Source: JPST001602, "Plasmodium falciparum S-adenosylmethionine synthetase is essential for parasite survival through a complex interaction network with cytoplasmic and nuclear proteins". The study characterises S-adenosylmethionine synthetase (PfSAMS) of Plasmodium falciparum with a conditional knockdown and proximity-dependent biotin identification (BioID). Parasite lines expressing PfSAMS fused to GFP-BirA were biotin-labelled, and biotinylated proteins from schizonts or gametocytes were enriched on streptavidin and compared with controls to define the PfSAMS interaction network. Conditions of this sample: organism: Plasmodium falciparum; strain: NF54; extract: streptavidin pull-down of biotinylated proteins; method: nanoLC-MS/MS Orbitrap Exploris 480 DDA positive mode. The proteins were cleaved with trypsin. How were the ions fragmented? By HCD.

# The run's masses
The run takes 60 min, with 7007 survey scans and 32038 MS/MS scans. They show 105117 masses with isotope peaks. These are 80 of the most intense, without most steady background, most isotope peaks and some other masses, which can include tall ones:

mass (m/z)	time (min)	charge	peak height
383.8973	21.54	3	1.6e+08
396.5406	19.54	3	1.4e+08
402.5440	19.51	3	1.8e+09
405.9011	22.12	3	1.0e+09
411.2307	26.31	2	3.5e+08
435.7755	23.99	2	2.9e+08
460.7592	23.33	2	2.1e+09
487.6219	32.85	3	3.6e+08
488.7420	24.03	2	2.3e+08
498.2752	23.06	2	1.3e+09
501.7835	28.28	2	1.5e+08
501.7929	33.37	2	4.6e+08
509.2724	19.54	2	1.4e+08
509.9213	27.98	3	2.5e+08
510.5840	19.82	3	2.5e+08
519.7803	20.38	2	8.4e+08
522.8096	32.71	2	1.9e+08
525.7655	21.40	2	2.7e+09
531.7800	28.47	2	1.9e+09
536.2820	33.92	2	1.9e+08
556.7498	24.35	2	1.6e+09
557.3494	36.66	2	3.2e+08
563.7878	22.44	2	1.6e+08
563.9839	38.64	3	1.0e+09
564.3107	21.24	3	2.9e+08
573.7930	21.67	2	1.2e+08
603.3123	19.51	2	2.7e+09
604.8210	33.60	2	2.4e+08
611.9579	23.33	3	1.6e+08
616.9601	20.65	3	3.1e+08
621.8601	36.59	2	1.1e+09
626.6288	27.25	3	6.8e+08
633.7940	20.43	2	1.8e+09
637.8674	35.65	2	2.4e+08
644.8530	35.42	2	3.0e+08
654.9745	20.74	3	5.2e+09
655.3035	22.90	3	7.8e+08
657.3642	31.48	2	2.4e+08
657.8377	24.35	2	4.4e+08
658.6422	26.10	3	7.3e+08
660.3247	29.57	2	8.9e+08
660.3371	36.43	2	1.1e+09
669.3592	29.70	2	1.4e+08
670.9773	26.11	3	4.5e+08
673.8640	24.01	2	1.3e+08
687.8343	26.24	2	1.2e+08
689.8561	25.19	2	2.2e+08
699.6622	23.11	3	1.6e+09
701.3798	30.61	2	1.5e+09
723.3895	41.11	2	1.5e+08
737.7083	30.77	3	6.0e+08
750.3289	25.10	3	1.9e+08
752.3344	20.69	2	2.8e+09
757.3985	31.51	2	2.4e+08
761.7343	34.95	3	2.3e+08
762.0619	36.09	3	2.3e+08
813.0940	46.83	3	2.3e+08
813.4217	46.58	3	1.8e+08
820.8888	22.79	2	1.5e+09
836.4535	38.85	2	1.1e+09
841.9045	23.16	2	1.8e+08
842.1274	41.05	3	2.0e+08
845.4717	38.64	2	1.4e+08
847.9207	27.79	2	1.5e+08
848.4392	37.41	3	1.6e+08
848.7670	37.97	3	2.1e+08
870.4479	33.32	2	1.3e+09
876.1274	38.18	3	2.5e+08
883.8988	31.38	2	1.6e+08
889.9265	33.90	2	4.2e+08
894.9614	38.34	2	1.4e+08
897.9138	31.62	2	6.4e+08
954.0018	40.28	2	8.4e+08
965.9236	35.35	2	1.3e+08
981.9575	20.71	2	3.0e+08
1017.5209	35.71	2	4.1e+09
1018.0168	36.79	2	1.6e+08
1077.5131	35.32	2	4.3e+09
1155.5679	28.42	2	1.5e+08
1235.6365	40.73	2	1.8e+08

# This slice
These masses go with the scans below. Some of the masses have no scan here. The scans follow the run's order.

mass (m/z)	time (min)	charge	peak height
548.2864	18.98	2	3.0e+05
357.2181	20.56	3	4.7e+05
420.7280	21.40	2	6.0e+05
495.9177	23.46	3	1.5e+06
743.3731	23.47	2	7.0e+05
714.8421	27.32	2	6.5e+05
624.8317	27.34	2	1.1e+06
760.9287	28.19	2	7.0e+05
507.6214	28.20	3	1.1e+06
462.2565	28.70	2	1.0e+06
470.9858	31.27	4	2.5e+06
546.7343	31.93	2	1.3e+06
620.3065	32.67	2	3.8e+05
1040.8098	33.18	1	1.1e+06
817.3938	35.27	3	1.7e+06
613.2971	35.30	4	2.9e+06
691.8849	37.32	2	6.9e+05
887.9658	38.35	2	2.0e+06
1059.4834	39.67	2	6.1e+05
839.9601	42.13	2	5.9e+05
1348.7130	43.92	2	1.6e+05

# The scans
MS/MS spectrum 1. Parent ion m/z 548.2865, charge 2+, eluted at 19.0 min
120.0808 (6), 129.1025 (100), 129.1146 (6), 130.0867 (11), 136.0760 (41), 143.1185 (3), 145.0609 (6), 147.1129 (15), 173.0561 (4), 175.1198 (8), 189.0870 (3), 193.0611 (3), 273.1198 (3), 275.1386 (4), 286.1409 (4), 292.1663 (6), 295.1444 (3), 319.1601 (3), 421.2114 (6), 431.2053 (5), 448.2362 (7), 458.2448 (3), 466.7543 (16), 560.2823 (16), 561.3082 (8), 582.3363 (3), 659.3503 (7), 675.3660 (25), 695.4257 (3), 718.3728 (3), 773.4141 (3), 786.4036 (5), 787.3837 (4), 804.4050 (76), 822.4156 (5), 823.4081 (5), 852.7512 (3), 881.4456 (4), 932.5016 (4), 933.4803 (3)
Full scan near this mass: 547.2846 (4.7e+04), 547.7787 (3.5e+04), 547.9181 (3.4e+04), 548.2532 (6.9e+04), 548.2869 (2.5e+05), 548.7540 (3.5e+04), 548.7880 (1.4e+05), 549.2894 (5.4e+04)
Ion assignments: 804.4050 y6+; 136.0760 Imm-Y; 675.3660 y5+; 466.7543 y7++; 175.1198 y1+; 448.2362 y3+; 292.1663 b2+; 129.1146 Imm-R; 421.2114 b3+; 431.2053 y3-NH3+; 786.4036 y6-H2O+; 932.5016 y7+; 275.1386 b2-NH3+; 787.3837 y6-NH3+; 458.2448 y7-NH3++
Proposed peptide: YKENIC(cam)LR
ID confidence: very high
Close rivals: -

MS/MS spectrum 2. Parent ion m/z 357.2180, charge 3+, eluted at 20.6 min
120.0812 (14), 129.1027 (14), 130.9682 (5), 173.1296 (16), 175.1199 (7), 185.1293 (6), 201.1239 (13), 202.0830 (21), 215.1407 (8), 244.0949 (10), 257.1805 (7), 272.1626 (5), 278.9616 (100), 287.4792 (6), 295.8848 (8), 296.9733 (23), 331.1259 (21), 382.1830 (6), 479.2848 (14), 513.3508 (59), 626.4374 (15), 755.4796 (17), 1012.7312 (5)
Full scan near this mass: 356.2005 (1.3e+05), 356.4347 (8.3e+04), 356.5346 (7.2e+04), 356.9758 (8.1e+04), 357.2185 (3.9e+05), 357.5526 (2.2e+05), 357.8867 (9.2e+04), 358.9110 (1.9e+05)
Ion assignments: 513.3508 y4+; 331.1259 internal-SNE; 755.4796 y6+; 173.1296 a2+; 626.4374 y5+; 201.1239 b2+; 257.1805 y4++; 175.1199 y1+
Proposed peptide: ISNELPLKR
ID confidence: very high
Close rivals: -

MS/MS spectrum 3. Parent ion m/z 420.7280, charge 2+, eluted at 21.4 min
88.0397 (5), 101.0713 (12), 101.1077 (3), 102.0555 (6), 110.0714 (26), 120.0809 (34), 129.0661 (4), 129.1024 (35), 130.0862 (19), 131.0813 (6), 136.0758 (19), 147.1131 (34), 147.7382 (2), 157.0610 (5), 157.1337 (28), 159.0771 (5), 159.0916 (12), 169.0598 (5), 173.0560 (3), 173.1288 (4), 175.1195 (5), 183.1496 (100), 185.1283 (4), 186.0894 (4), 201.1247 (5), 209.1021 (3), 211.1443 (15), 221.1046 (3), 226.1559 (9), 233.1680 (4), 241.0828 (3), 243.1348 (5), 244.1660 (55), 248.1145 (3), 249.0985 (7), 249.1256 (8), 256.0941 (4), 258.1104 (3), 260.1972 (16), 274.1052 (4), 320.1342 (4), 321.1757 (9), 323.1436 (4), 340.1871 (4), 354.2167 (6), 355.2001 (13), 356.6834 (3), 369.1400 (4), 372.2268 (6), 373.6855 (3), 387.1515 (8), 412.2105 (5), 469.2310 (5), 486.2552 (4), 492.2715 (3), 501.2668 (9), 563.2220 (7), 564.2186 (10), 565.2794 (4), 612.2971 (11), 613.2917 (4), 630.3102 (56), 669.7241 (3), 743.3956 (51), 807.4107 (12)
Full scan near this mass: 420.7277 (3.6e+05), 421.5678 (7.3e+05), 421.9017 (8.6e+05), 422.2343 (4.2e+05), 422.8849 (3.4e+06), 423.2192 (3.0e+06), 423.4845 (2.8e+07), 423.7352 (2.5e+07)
Ion assignments: 183.1496 a2+; 630.3102 y5+; 244.1660 y2+; 743.3956 y6+; 129.1024 y1-H2O+; 147.1131 y1+; 130.0862 y1-NH3+; 211.1443 b2+; 355.2001 y3-NH3+; 101.0713 Imm-Q; 612.2971 y5-H2O+; 501.2668 y4+; 226.1559 y2-H2O+; 387.1515 internal-EEQ; 102.0555 Imm-E; 354.2167 y3-H2O+; 372.2268 y3+; 469.2310 b4+; 412.2105 p-NH3++; 243.1348 internal-IE; 340.1871 b3+; 369.1400 internal-EEQ-H2O; 258.1104 internal-EQ; 101.1077 Imm-K
Proposed peptide: PIEEQPK
ID confidence: very high
Close rivals: -

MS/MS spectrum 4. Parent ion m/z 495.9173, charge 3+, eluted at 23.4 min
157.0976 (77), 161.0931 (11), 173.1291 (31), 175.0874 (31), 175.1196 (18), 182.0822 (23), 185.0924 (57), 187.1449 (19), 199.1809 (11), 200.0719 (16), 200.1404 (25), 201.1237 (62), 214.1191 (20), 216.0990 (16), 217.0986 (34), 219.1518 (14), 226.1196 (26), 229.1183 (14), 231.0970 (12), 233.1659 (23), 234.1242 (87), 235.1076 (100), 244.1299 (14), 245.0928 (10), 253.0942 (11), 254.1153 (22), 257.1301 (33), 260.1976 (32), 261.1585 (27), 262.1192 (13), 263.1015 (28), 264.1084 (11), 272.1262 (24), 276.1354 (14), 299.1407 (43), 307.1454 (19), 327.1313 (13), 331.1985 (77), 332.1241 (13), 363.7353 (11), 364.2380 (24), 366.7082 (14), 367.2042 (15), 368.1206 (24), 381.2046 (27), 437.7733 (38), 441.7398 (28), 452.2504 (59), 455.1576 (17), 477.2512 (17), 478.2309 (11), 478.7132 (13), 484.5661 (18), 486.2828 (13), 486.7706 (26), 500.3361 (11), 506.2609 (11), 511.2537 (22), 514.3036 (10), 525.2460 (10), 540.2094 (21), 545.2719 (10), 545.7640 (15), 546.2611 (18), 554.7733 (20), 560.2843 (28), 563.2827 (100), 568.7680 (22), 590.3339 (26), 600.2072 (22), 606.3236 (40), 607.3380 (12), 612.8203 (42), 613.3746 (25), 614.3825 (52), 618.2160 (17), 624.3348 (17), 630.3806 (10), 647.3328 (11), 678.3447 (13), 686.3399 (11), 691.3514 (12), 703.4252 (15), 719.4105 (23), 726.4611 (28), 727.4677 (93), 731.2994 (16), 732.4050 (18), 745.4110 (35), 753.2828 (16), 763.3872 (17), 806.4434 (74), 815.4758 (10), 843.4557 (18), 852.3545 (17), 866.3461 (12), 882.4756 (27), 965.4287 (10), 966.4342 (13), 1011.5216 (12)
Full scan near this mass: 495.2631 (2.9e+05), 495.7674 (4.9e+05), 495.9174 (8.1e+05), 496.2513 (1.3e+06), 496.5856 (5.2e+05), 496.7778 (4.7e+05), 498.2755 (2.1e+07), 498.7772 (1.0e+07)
Ion assignments: 563.2827 y9++; 234.1242 a2+; 612.8203 y10++; 745.4110 y6+; 260.1976 y2+; 441.7398 y7++; 882.4756 y7+; 554.7733 y9-NH3++; 187.1449 y3++; 262.1192 b2+; 1011.5216 y8+; 506.2609 y8++; 630.3806 y5+; 245.0928 b2-NH3+
Proposed peptide: NFVNEHDEQLIK
ID confidence: very high
Close rivals: -

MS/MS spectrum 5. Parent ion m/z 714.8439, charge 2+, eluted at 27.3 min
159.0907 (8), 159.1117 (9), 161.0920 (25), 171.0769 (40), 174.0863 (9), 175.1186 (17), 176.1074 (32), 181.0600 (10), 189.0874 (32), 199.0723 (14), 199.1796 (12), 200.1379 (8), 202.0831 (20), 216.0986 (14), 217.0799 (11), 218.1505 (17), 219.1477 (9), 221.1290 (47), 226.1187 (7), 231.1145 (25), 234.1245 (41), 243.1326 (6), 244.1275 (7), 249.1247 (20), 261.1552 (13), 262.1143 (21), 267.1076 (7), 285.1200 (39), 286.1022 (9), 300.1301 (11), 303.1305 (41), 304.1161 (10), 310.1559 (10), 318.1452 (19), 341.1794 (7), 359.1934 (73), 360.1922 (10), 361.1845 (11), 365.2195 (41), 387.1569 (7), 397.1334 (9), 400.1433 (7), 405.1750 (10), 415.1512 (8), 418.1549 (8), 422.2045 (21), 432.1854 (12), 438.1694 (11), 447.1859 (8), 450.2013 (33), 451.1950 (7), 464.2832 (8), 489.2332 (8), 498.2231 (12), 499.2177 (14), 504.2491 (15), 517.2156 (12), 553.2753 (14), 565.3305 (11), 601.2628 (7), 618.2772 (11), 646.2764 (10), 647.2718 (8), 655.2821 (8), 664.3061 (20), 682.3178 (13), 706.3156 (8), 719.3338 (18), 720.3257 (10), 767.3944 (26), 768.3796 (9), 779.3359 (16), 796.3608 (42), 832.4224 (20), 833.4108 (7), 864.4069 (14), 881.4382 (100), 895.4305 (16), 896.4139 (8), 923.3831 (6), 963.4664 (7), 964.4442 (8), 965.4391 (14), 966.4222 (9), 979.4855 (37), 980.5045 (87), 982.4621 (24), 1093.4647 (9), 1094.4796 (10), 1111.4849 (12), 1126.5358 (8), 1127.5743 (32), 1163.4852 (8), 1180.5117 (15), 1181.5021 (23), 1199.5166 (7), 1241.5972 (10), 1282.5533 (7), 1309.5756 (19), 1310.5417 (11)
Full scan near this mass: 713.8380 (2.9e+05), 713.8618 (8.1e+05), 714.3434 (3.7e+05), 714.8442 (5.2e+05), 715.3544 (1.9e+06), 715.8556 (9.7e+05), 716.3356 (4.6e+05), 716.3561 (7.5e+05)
Ion assignments: 303.1305 b3+; 285.1200 b3-H2O+; 979.4855 y8+; 450.2013 b4+; 422.2045 a4+; 832.4224 y7+; 202.0831 b2+; 719.3338 y6+; 261.1552 y2+; 432.1854 b4-H2O+; 618.2772 y5+; 174.0863 a2+; 286.1022 b3-NH3+; 1126.5358 y9+; 706.3156 p-NH3++; 489.2332 y4+; 1282.5533 b11+; 244.1275 y2-NH3+; 601.2628 y5-NH3+
Proposed peptide: NSTFFLTENNNK
ID confidence: very high
Close rivals: -

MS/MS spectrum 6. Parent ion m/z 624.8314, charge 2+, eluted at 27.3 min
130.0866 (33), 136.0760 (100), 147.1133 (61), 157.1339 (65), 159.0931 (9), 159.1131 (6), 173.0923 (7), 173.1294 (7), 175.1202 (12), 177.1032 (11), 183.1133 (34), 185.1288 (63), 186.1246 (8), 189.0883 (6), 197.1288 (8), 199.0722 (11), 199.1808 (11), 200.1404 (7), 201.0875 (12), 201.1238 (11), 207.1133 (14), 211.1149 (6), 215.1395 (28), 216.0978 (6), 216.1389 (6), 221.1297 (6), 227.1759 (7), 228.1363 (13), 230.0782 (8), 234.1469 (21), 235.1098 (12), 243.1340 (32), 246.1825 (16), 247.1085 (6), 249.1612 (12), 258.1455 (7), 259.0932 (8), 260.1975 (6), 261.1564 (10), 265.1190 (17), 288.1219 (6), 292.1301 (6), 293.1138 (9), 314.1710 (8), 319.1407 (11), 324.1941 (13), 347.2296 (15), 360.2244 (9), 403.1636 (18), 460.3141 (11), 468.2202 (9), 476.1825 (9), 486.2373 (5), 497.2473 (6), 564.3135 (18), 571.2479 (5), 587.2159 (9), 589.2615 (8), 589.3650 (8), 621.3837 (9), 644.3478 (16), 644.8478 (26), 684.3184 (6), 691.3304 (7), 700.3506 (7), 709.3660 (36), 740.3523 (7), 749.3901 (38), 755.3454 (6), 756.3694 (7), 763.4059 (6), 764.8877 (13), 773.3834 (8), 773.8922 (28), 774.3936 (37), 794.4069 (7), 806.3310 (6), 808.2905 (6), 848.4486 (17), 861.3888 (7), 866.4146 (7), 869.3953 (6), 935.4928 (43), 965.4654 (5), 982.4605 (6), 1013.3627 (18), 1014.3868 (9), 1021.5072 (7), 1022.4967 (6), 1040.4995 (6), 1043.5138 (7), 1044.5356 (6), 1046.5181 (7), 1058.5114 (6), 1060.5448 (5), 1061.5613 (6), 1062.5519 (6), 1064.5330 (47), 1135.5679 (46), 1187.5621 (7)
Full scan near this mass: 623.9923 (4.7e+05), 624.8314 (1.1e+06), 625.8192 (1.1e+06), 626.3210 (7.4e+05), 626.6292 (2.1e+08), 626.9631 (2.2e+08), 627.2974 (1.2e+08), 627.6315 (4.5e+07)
Ion assignments: 157.1339 a2+; 185.1288 b2+; 147.1133 y1+; 1064.5330 y9+; 1135.5679 y10+; 935.4928 y8+; 749.3901 y6+; 130.0866 y1-NH3+; 234.1469 y2+; 403.1636 internal-C(cam)EI; 848.4486 y7+; 347.2296 y3+; 460.3141 y4+; 476.1825 internal-ESVC(cam); 589.3650 y5+; 314.1710 b3+; 1046.5181 y9-H2O+; 288.1219 internal-AES
Proposed peptide: IAESVC(cam)EIISK
ID confidence: very high
Close rivals: -

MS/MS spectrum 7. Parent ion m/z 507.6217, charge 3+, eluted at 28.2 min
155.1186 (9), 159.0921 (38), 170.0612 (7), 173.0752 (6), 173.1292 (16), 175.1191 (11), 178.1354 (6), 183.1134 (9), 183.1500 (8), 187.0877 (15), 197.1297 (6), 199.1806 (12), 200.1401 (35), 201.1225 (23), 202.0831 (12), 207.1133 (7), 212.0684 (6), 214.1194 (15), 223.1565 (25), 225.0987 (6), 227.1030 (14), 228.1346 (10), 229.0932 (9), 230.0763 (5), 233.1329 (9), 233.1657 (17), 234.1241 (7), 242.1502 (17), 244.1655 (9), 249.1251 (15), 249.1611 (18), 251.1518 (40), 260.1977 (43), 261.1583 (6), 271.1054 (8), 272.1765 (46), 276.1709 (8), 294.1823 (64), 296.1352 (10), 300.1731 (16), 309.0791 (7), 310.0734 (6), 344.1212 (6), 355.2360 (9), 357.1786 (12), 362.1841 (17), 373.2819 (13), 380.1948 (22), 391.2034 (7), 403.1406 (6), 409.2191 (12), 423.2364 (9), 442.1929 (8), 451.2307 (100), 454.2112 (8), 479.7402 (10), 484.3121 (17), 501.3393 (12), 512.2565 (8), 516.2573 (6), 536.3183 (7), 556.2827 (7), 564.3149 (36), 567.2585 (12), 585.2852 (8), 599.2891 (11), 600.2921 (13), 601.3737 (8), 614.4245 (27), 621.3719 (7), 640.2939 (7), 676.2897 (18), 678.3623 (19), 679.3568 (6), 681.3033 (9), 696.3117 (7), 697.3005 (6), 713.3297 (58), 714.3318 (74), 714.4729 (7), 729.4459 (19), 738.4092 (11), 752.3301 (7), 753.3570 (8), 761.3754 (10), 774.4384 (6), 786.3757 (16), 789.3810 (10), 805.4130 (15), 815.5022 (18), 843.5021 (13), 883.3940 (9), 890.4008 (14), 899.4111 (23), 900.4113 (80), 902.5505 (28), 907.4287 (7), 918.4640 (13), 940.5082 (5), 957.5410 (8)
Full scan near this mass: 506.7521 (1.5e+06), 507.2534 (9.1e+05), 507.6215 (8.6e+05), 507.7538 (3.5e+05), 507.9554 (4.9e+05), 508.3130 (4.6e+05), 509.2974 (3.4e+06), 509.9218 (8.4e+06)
Ion assignments: 451.2307 b4+; 260.1977 y2+; 251.1518 b2+; 564.3149 b5+; 614.4245 y5+; 223.1565 a2+; 380.1948 b3+; 729.4459 y6+; 678.3623 b6+; 362.1841 b3-H2O+; 484.3121 y4-NH3+; 890.4008 b8-NH3+; 843.5021 y7+; 373.2819 y3+; 501.3393 y4+; 357.1786 internal-DIQ; 355.2360 internal-IQI; 423.2364 a4+; 957.5410 y8+; 454.2112 b8++; 536.3183 a5+; 907.4287 b8+; 679.3568 b12-NH3++; 344.1212 internal-NND; 940.5082 y8-NH3+
Proposed peptide: HIEAINNDIQIIK
ID confidence: very high
Close rivals: -
Looks chimeric with: IWNSSMFK (2+, m/z 506.75): 294.1823 y2+; 300.1731 b2+; 512.2565 y4+; 599.2891 y5+; 713.3297 y6+; 899.4111 y7+

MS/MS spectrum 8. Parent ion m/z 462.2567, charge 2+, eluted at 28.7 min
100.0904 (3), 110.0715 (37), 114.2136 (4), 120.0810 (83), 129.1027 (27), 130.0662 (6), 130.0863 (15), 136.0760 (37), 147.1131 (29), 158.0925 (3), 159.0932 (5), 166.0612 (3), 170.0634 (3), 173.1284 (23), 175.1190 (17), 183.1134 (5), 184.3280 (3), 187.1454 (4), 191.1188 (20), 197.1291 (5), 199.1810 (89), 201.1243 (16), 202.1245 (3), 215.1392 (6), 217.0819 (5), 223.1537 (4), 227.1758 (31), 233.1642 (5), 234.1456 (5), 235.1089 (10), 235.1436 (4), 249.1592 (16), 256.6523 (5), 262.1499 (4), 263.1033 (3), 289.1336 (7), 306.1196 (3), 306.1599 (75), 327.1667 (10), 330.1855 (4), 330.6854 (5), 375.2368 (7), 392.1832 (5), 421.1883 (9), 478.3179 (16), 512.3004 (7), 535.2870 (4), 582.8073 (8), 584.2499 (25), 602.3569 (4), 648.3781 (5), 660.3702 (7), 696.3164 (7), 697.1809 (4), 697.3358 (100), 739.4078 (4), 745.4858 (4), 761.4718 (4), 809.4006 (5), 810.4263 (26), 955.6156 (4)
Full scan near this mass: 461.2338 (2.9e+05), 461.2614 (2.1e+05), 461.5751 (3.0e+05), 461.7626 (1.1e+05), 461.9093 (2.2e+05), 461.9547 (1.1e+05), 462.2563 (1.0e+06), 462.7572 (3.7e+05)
Ion assignments: 697.3358 y5+; 199.1810 a2+; 306.1599 y2+; 136.0760 Imm-Y; 227.1758 b2+; 810.4263 y6+; 584.2499 y4+; 175.1190 y1+; 421.1883 y3+; 289.1336 y2-NH3+; 392.1832 internal-LYD; 158.0925 y1-NH3+
Proposed peptide: IILYDMR
ID confidence: very high
Close rivals: -

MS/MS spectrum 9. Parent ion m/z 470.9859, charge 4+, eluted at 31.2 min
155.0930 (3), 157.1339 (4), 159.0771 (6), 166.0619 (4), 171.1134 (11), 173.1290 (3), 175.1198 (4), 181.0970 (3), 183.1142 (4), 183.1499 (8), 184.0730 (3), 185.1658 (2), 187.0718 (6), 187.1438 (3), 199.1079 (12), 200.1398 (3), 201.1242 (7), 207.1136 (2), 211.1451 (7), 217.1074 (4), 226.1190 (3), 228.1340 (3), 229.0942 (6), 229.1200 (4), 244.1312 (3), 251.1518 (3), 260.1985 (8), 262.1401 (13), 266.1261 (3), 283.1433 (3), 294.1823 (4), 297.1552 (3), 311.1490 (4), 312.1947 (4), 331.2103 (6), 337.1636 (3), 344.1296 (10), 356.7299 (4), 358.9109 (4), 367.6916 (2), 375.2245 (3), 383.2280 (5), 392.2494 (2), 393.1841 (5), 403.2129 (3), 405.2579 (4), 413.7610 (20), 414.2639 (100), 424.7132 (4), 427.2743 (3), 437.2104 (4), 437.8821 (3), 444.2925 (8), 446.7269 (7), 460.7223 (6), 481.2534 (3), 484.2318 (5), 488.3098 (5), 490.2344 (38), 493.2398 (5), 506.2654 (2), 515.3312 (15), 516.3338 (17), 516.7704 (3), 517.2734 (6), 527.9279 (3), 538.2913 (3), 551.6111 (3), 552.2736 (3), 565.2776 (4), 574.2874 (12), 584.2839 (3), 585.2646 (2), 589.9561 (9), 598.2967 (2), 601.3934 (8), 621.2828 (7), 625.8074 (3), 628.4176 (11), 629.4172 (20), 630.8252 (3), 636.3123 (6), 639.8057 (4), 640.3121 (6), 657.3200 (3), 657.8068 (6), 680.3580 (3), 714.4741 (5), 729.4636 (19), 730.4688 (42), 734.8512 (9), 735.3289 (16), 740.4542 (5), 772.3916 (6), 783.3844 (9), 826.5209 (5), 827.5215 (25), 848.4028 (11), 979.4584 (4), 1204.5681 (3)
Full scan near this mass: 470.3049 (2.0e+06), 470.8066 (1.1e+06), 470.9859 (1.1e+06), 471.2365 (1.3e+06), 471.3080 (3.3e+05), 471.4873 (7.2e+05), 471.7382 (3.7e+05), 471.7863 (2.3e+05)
Ion assignments: 490.2344 y4+; 735.3289 y6+; 262.1401 y2+; 848.4028 y7+; 344.1296 internal-PMD; 734.8512 y12++; 589.9561 y15+++; 201.1242 a2+; 621.2828 y5+; 517.2734 b9++; 657.8068 y11-NH3++; 393.1841 y3+; 493.2398 y8++; 484.2318 y8-H2O++; 311.1490 y5++; 229.1200 b2+; 424.7132 y7++; 244.1312 y2-H2O+; 551.6111 y14+++; 657.3200 y11-H2O++; 630.8252 b11++; 337.1636 internal-HQA; 527.9279 y13+++
Proposed peptide: IDAIHQAFHLNMPMDK
ID confidence: very high
Close rivals: -
Looks chimeric with: IPTLAIGVR (2+, m/z 470.31): 175.1198 y1+; 211.1451 b2+; 312.1947 b3+; 331.2103 y3+; 515.3312 y5+; 628.4176 y6+; 729.4636 y7+; 826.5209 y8+

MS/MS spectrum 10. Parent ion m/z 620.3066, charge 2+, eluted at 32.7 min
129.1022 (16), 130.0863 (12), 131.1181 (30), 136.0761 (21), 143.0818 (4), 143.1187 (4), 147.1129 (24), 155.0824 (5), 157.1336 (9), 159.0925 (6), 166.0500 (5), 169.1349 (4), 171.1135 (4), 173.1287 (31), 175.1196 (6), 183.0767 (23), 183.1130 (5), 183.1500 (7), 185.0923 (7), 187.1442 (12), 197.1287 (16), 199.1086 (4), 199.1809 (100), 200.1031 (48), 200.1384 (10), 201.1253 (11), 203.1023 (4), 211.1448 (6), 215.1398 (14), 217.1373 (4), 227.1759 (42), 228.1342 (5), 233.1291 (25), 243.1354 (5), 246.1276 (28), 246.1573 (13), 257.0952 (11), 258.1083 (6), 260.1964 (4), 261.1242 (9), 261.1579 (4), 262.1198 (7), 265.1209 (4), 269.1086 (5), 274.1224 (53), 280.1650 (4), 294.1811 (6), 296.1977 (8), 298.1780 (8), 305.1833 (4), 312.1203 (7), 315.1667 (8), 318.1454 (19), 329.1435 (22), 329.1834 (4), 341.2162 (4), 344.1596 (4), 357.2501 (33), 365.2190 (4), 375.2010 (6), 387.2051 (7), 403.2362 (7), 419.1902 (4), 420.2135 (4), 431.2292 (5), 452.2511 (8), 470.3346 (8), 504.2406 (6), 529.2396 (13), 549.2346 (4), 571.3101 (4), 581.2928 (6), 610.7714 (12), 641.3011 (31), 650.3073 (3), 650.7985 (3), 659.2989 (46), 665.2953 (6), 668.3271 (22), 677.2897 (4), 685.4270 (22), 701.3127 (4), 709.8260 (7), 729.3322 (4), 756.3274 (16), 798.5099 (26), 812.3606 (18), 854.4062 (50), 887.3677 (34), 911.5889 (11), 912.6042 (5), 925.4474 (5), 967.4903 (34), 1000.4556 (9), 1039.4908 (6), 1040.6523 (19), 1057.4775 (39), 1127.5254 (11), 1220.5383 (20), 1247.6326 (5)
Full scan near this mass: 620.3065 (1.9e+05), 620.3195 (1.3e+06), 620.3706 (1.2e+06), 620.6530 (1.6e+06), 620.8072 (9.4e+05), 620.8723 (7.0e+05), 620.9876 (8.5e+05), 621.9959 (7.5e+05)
Ion assignments: 173.1287 a2+; 147.1129 y1+; 812.3606 y7+; 129.1022 y1-H2O+; 130.0863 y1-NH3+; 201.1253 b2+; 200.1384 y2-H2O+; 315.1667 b3+; 1039.4908 y9+; 665.2953 y6+; 925.4474 y8+; 183.1130 b2-H2O+; 305.1833 y3+; 420.2135 y4+
Proposed peptide: SLNIFNMDSAK
ID confidence: high
Close rivals: -
Looks chimeric with: AQEILSQLPIK (2+, m/z 620.37): 200.1031 b2+; 260.1964 y2+; 357.2501 y3+; 470.3346 y4+; 685.4270 y6+; 798.5099 y7+; 911.5889 y8+

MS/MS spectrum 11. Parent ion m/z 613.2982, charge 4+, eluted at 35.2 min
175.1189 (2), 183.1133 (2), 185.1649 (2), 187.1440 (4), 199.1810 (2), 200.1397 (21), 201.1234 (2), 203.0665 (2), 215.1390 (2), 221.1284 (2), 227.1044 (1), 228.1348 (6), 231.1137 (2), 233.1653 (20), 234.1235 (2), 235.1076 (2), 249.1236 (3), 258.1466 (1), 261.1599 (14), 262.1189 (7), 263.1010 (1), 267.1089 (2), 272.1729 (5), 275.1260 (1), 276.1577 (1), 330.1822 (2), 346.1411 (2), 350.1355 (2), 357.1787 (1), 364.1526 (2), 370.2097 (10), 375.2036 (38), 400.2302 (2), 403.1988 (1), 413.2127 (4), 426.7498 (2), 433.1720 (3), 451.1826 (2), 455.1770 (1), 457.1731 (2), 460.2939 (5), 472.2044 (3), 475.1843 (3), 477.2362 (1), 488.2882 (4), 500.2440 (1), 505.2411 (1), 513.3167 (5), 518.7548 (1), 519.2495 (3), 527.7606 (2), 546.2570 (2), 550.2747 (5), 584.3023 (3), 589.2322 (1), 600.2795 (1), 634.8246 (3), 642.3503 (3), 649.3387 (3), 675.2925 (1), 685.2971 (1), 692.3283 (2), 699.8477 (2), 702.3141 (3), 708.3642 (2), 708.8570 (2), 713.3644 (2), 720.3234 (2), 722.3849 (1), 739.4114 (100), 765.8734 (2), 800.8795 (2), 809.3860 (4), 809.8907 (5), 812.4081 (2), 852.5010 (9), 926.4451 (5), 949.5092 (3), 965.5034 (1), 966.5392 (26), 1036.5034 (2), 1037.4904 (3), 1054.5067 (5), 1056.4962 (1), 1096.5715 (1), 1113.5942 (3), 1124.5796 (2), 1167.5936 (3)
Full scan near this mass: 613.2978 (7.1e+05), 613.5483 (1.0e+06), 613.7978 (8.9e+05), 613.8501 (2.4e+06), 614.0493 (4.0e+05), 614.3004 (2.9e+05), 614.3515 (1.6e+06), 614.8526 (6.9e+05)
Ion assignments: 200.1397 a2+; 228.1348 b2+; 1054.5067 y8+; 550.2747 y4+; 809.8907 y13++ isotope; 926.4451 y7+; 809.3860 y13++; 413.2127 y3+; 1037.4904 y8-NH3+; 472.2044 b4+; 519.2495 y8-NH3++; 1167.5936 y9+; 649.3387 y5+; 584.3023 y9++; 702.3141 b6-H2O+; 634.8246 y10++; 720.3234 b6+; 708.3642 y11++; 1036.5034 y8-H2O+; 451.1826 internal-SDFT; 812.4081 y6+; 527.7606 y8++; 350.1355 internal-SDF; 364.1526 internal-DFT; 346.1411 internal-DFT-H2O; 765.8734 y12++; 800.8795 y13-NH3++; 699.8477 y11-NH3++; 692.3283 a6+; 477.2362 internal-DFTI; 258.1466 y2-H2O+; 357.1787 b3+; 518.7548 y8-H2O++; 505.2411 internal-QNYV; 276.1577 y2+; 455.1770 b4-NH3+
Proposed peptide: NIEDFTISDFTIQNYVHHEK
ID confidence: very high
Close rivals: -
Looks chimeric with: LFNLPEIQPR (2+, m/z 613.85): 175.1189 y1+; 261.1599 b2+; 272.1729 y2+; 375.2036 b3+; 400.2302 y3+; 488.2882 b4+; 513.3167 y4+; 739.4114 y6+; 852.5010 y7+; 966.5392 y8+

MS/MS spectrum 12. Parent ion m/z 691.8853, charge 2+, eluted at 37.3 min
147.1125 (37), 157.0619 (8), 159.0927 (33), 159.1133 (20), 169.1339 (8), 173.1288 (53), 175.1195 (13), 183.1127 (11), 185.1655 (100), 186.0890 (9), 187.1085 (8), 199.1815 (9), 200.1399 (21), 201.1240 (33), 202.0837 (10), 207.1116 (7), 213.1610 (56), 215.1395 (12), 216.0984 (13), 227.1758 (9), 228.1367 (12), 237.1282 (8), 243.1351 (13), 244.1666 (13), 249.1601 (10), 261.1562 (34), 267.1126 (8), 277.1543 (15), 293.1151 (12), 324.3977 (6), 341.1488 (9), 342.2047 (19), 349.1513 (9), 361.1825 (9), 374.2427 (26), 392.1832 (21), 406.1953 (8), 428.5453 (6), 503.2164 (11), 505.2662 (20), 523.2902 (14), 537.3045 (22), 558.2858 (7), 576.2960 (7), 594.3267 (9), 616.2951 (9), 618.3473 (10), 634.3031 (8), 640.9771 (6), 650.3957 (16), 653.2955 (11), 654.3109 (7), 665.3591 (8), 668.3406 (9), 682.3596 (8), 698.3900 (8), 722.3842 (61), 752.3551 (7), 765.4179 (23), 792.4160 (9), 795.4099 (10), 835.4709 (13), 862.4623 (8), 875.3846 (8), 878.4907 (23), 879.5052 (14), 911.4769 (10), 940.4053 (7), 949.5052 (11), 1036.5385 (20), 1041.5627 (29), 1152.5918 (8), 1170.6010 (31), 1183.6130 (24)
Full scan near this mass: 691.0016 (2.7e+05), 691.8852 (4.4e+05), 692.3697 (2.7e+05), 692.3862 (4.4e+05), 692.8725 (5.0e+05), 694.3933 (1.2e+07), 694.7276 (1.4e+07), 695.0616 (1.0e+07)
Ion assignments: 185.1655 a2+; 213.1610 b2+; 147.1125 y1+; 261.1562 y2+; 1170.6010 y9+; 1041.5627 y8+; 374.2427 y3+; 765.4179 y6+; 878.4907 y7+; 537.3045 y4+; 392.1832 internal-YLD; 505.2662 b4+; 342.2047 b3+; 650.3957 y5+; 618.3473 b5+; 1152.5918 y9-H2O+; 406.1953 internal-LEY
Proposed peptide: VLEYLDLYLNK
ID confidence: very high
Close rivals: -

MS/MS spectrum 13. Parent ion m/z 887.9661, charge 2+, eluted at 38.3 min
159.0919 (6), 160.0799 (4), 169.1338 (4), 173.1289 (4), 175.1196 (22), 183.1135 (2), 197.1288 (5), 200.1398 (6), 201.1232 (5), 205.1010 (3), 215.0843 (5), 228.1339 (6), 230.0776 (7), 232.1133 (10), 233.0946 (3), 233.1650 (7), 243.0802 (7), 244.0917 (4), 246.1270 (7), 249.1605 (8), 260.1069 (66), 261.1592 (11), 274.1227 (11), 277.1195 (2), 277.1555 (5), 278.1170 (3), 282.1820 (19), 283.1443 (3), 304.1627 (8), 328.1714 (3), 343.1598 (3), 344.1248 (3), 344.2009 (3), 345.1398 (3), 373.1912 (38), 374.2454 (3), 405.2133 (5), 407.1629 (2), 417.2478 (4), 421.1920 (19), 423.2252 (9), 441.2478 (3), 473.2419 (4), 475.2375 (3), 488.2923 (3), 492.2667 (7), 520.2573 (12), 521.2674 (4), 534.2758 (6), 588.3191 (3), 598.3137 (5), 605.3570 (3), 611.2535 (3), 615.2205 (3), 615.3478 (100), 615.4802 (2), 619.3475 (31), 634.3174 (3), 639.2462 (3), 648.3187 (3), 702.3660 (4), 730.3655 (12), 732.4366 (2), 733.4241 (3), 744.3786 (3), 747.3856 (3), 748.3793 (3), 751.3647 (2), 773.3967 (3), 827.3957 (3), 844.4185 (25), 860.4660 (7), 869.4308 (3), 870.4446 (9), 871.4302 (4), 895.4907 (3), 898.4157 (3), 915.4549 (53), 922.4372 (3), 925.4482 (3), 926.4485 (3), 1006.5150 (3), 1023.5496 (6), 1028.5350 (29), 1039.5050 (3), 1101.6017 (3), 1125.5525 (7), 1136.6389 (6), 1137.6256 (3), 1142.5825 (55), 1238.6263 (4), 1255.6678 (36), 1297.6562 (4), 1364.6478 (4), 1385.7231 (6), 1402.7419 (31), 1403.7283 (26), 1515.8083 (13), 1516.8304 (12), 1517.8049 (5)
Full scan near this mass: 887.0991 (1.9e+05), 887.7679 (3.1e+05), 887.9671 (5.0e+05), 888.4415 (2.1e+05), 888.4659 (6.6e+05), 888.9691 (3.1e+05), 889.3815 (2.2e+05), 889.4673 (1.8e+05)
Ion assignments: 615.3478 y5+; 260.1069 b2+; 1142.5825 y10+; 915.4549 y8+; 373.1912 b3+; 1255.6678 y11+; 1402.7419 y12+; 1028.5350 y9+; 844.4185 y7+; 175.1196 y1+; 421.1920 internal-C(cam)LF; 1515.8083 y13+; 520.2573 b4+; 261.1592 internal-LF; 274.1227 internal-C(cam)L; 232.1133 a2+; 304.1627 y2+; 233.1650 internal-LF-CO; 230.0776 internal-ND; 246.1270 internal-C(cam)L-CO; 492.2667 a4+; 1125.5525 y10-NH3+; 860.4660 b7+; 534.2758 internal-C(cam)LFL; 200.1398 internal-LN-CO; 1385.7231 y12-NH3+; 228.1339 internal-LN; 598.3137 y5-NH3+; 417.2478 y3+; 374.2454 internal-LFL; 827.3957 y7-NH3+; 747.3856 b6+
Proposed peptide: VC(cam)LFLNLANDPTIER
ID confidence: very high
Close rivals: -

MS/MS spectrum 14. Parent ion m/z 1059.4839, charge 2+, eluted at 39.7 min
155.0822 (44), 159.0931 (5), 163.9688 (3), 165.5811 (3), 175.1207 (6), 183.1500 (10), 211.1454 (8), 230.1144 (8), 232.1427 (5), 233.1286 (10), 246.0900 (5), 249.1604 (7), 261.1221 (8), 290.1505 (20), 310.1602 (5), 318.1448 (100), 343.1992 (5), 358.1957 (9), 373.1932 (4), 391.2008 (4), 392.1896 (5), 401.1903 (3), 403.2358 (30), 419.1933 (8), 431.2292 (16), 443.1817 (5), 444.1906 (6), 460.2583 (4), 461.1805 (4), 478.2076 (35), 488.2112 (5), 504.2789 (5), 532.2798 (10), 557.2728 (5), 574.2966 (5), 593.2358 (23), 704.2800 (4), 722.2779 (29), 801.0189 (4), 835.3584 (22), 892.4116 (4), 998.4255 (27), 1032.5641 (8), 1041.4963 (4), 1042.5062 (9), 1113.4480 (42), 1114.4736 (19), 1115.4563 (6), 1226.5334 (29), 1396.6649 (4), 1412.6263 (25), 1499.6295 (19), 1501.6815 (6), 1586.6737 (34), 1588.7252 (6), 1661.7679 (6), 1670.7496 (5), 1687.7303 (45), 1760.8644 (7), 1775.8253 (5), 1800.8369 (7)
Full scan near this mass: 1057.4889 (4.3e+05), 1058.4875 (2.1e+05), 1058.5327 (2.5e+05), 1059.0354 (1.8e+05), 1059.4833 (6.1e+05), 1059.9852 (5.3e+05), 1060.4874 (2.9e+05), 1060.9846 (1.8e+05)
Ion assignments: 318.1448 b3+; 1687.7303 y14+; 155.0822 b2+; 1113.4480 y9+; 478.2076 y4+; 1586.6737 y13+; 403.2358 a4+; 722.2779 y6+; 1226.5334 y10+; 998.4255 y8+; 1412.6263 y11+; 593.2358 y5+; 835.3584 y7+; 290.1505 a3+; 1499.6295 y12+; 431.2292 b4+; 233.1286 internal-PY-CO; 532.2798 b5+; 261.1221 internal-PY; 1800.8369 y15+; 159.0931 Imm-W; 504.2789 a5+; 1396.6649 b12+; 461.1805 y4-NH3+; 704.2800 y6-H2O+; 892.4116 b8+
Proposed peptide: GPYITSSWIDYLEDC(cam)GNK
ID confidence: very high
Close rivals: -

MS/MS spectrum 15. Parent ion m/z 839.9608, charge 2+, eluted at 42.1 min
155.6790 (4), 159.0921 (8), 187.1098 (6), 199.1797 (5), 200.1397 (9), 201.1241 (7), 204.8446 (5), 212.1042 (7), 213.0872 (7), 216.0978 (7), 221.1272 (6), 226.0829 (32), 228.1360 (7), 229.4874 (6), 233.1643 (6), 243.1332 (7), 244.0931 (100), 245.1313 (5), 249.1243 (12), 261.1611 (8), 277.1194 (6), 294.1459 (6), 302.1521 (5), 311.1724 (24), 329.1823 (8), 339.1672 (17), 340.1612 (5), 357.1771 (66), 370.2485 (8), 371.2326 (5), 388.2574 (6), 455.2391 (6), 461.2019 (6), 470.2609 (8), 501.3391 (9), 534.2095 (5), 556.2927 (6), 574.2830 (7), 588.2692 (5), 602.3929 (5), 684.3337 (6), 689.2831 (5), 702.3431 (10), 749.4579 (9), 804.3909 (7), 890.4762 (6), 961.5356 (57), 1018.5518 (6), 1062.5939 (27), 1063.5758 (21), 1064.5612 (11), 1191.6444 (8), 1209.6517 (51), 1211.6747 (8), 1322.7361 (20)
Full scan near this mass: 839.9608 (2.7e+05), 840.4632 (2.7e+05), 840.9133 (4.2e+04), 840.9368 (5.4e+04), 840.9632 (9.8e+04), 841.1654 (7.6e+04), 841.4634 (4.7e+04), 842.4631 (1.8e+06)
Ion assignments: 244.0931 b2+; 357.1771 b3+; 961.5356 y8+; 1209.6517 y10+; 226.0829 b2-H2O+; 1322.7361 y11+; 339.1672 b3-H2O+; 249.1243 internal-FT; 702.3431 internal-PDFTLQ; 501.3391 y4+; 749.4579 y6+; 200.1397 internal-NI-CO; 1191.6444 y10-H2O+; 470.2609 b4+; 329.1823 a3+; 261.1611 internal-IF; 216.0978 a2+; 213.0872 internal-PD; 228.1360 internal-NI; 461.2019 internal-FTPD; 221.1272 internal-FT-CO; 388.2574 y3+; 233.1643 internal-IF-CO; 602.3929 y5+; 371.2326 y3-NH3+
Proposed peptide: ENIIFTPDFTLQLK
ID confidence: very high
Close rivals: -

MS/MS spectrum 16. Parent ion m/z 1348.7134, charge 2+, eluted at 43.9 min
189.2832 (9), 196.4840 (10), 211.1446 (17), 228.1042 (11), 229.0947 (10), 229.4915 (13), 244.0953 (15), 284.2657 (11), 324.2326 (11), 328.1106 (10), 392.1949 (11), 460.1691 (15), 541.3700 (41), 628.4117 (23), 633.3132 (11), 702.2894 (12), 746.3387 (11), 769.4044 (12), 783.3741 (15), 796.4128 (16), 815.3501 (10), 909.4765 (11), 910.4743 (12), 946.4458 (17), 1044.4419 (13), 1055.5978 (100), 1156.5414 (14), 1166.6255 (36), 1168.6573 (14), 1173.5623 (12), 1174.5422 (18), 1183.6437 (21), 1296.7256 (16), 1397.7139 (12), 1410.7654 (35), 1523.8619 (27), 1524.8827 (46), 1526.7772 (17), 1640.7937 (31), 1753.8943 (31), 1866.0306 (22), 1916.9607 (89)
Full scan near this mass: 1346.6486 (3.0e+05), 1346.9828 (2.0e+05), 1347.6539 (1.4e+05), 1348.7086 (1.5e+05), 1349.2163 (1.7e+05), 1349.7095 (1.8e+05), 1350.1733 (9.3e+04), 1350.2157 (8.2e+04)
Ion assignments: 1055.5978 y10+; 541.3700 y5+; 1166.6255 y11-NH3+; 1410.7654 y13+; 1523.8619 y14+; 628.4117 y6+; 1183.6437 y11+; 1296.7256 y12+; 1156.5414 b10-NH3+; 1173.5623 b10+; 815.3501 b7-NH3+
Proposed peptide: FVDENNLNNILNIQPGC(cam)LSPLAIK
ID confidence: high
Close rivals: -

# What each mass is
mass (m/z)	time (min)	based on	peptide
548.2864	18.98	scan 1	YKENIC(cam)LR
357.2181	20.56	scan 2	ISNELPLKR
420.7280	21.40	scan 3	PIEEQPK
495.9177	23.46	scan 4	NFVNEHDEQLIK
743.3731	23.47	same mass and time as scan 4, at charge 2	NFVNEHDEQLIK
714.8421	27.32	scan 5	NSTFFLTENNNK
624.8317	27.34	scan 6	IAESVC(cam)EIISK
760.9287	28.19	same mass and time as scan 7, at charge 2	HIEAINNDIQIIK
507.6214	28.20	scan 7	HIEAINNDIQIIK
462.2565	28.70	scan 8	IILYDMR
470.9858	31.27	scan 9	IDAIHQAFHLNMPMDK
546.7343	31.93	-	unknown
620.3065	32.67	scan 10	SLNIFNMDSAK
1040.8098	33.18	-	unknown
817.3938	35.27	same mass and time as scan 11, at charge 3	NIEDFTISDFTIQNYVHHEK
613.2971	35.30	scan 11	NIEDFTISDFTIQNYVHHEK
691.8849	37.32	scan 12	VLEYLDLYLNK
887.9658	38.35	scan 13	VC(cam)LFLNLANDPTIER
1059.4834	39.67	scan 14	GPYITSSWIDYLEDC(cam)GNK
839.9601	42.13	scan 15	ENIIFTPDFTLQLK
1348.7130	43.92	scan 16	FVDENNLNNILNIQPGC(cam)LSPLAIK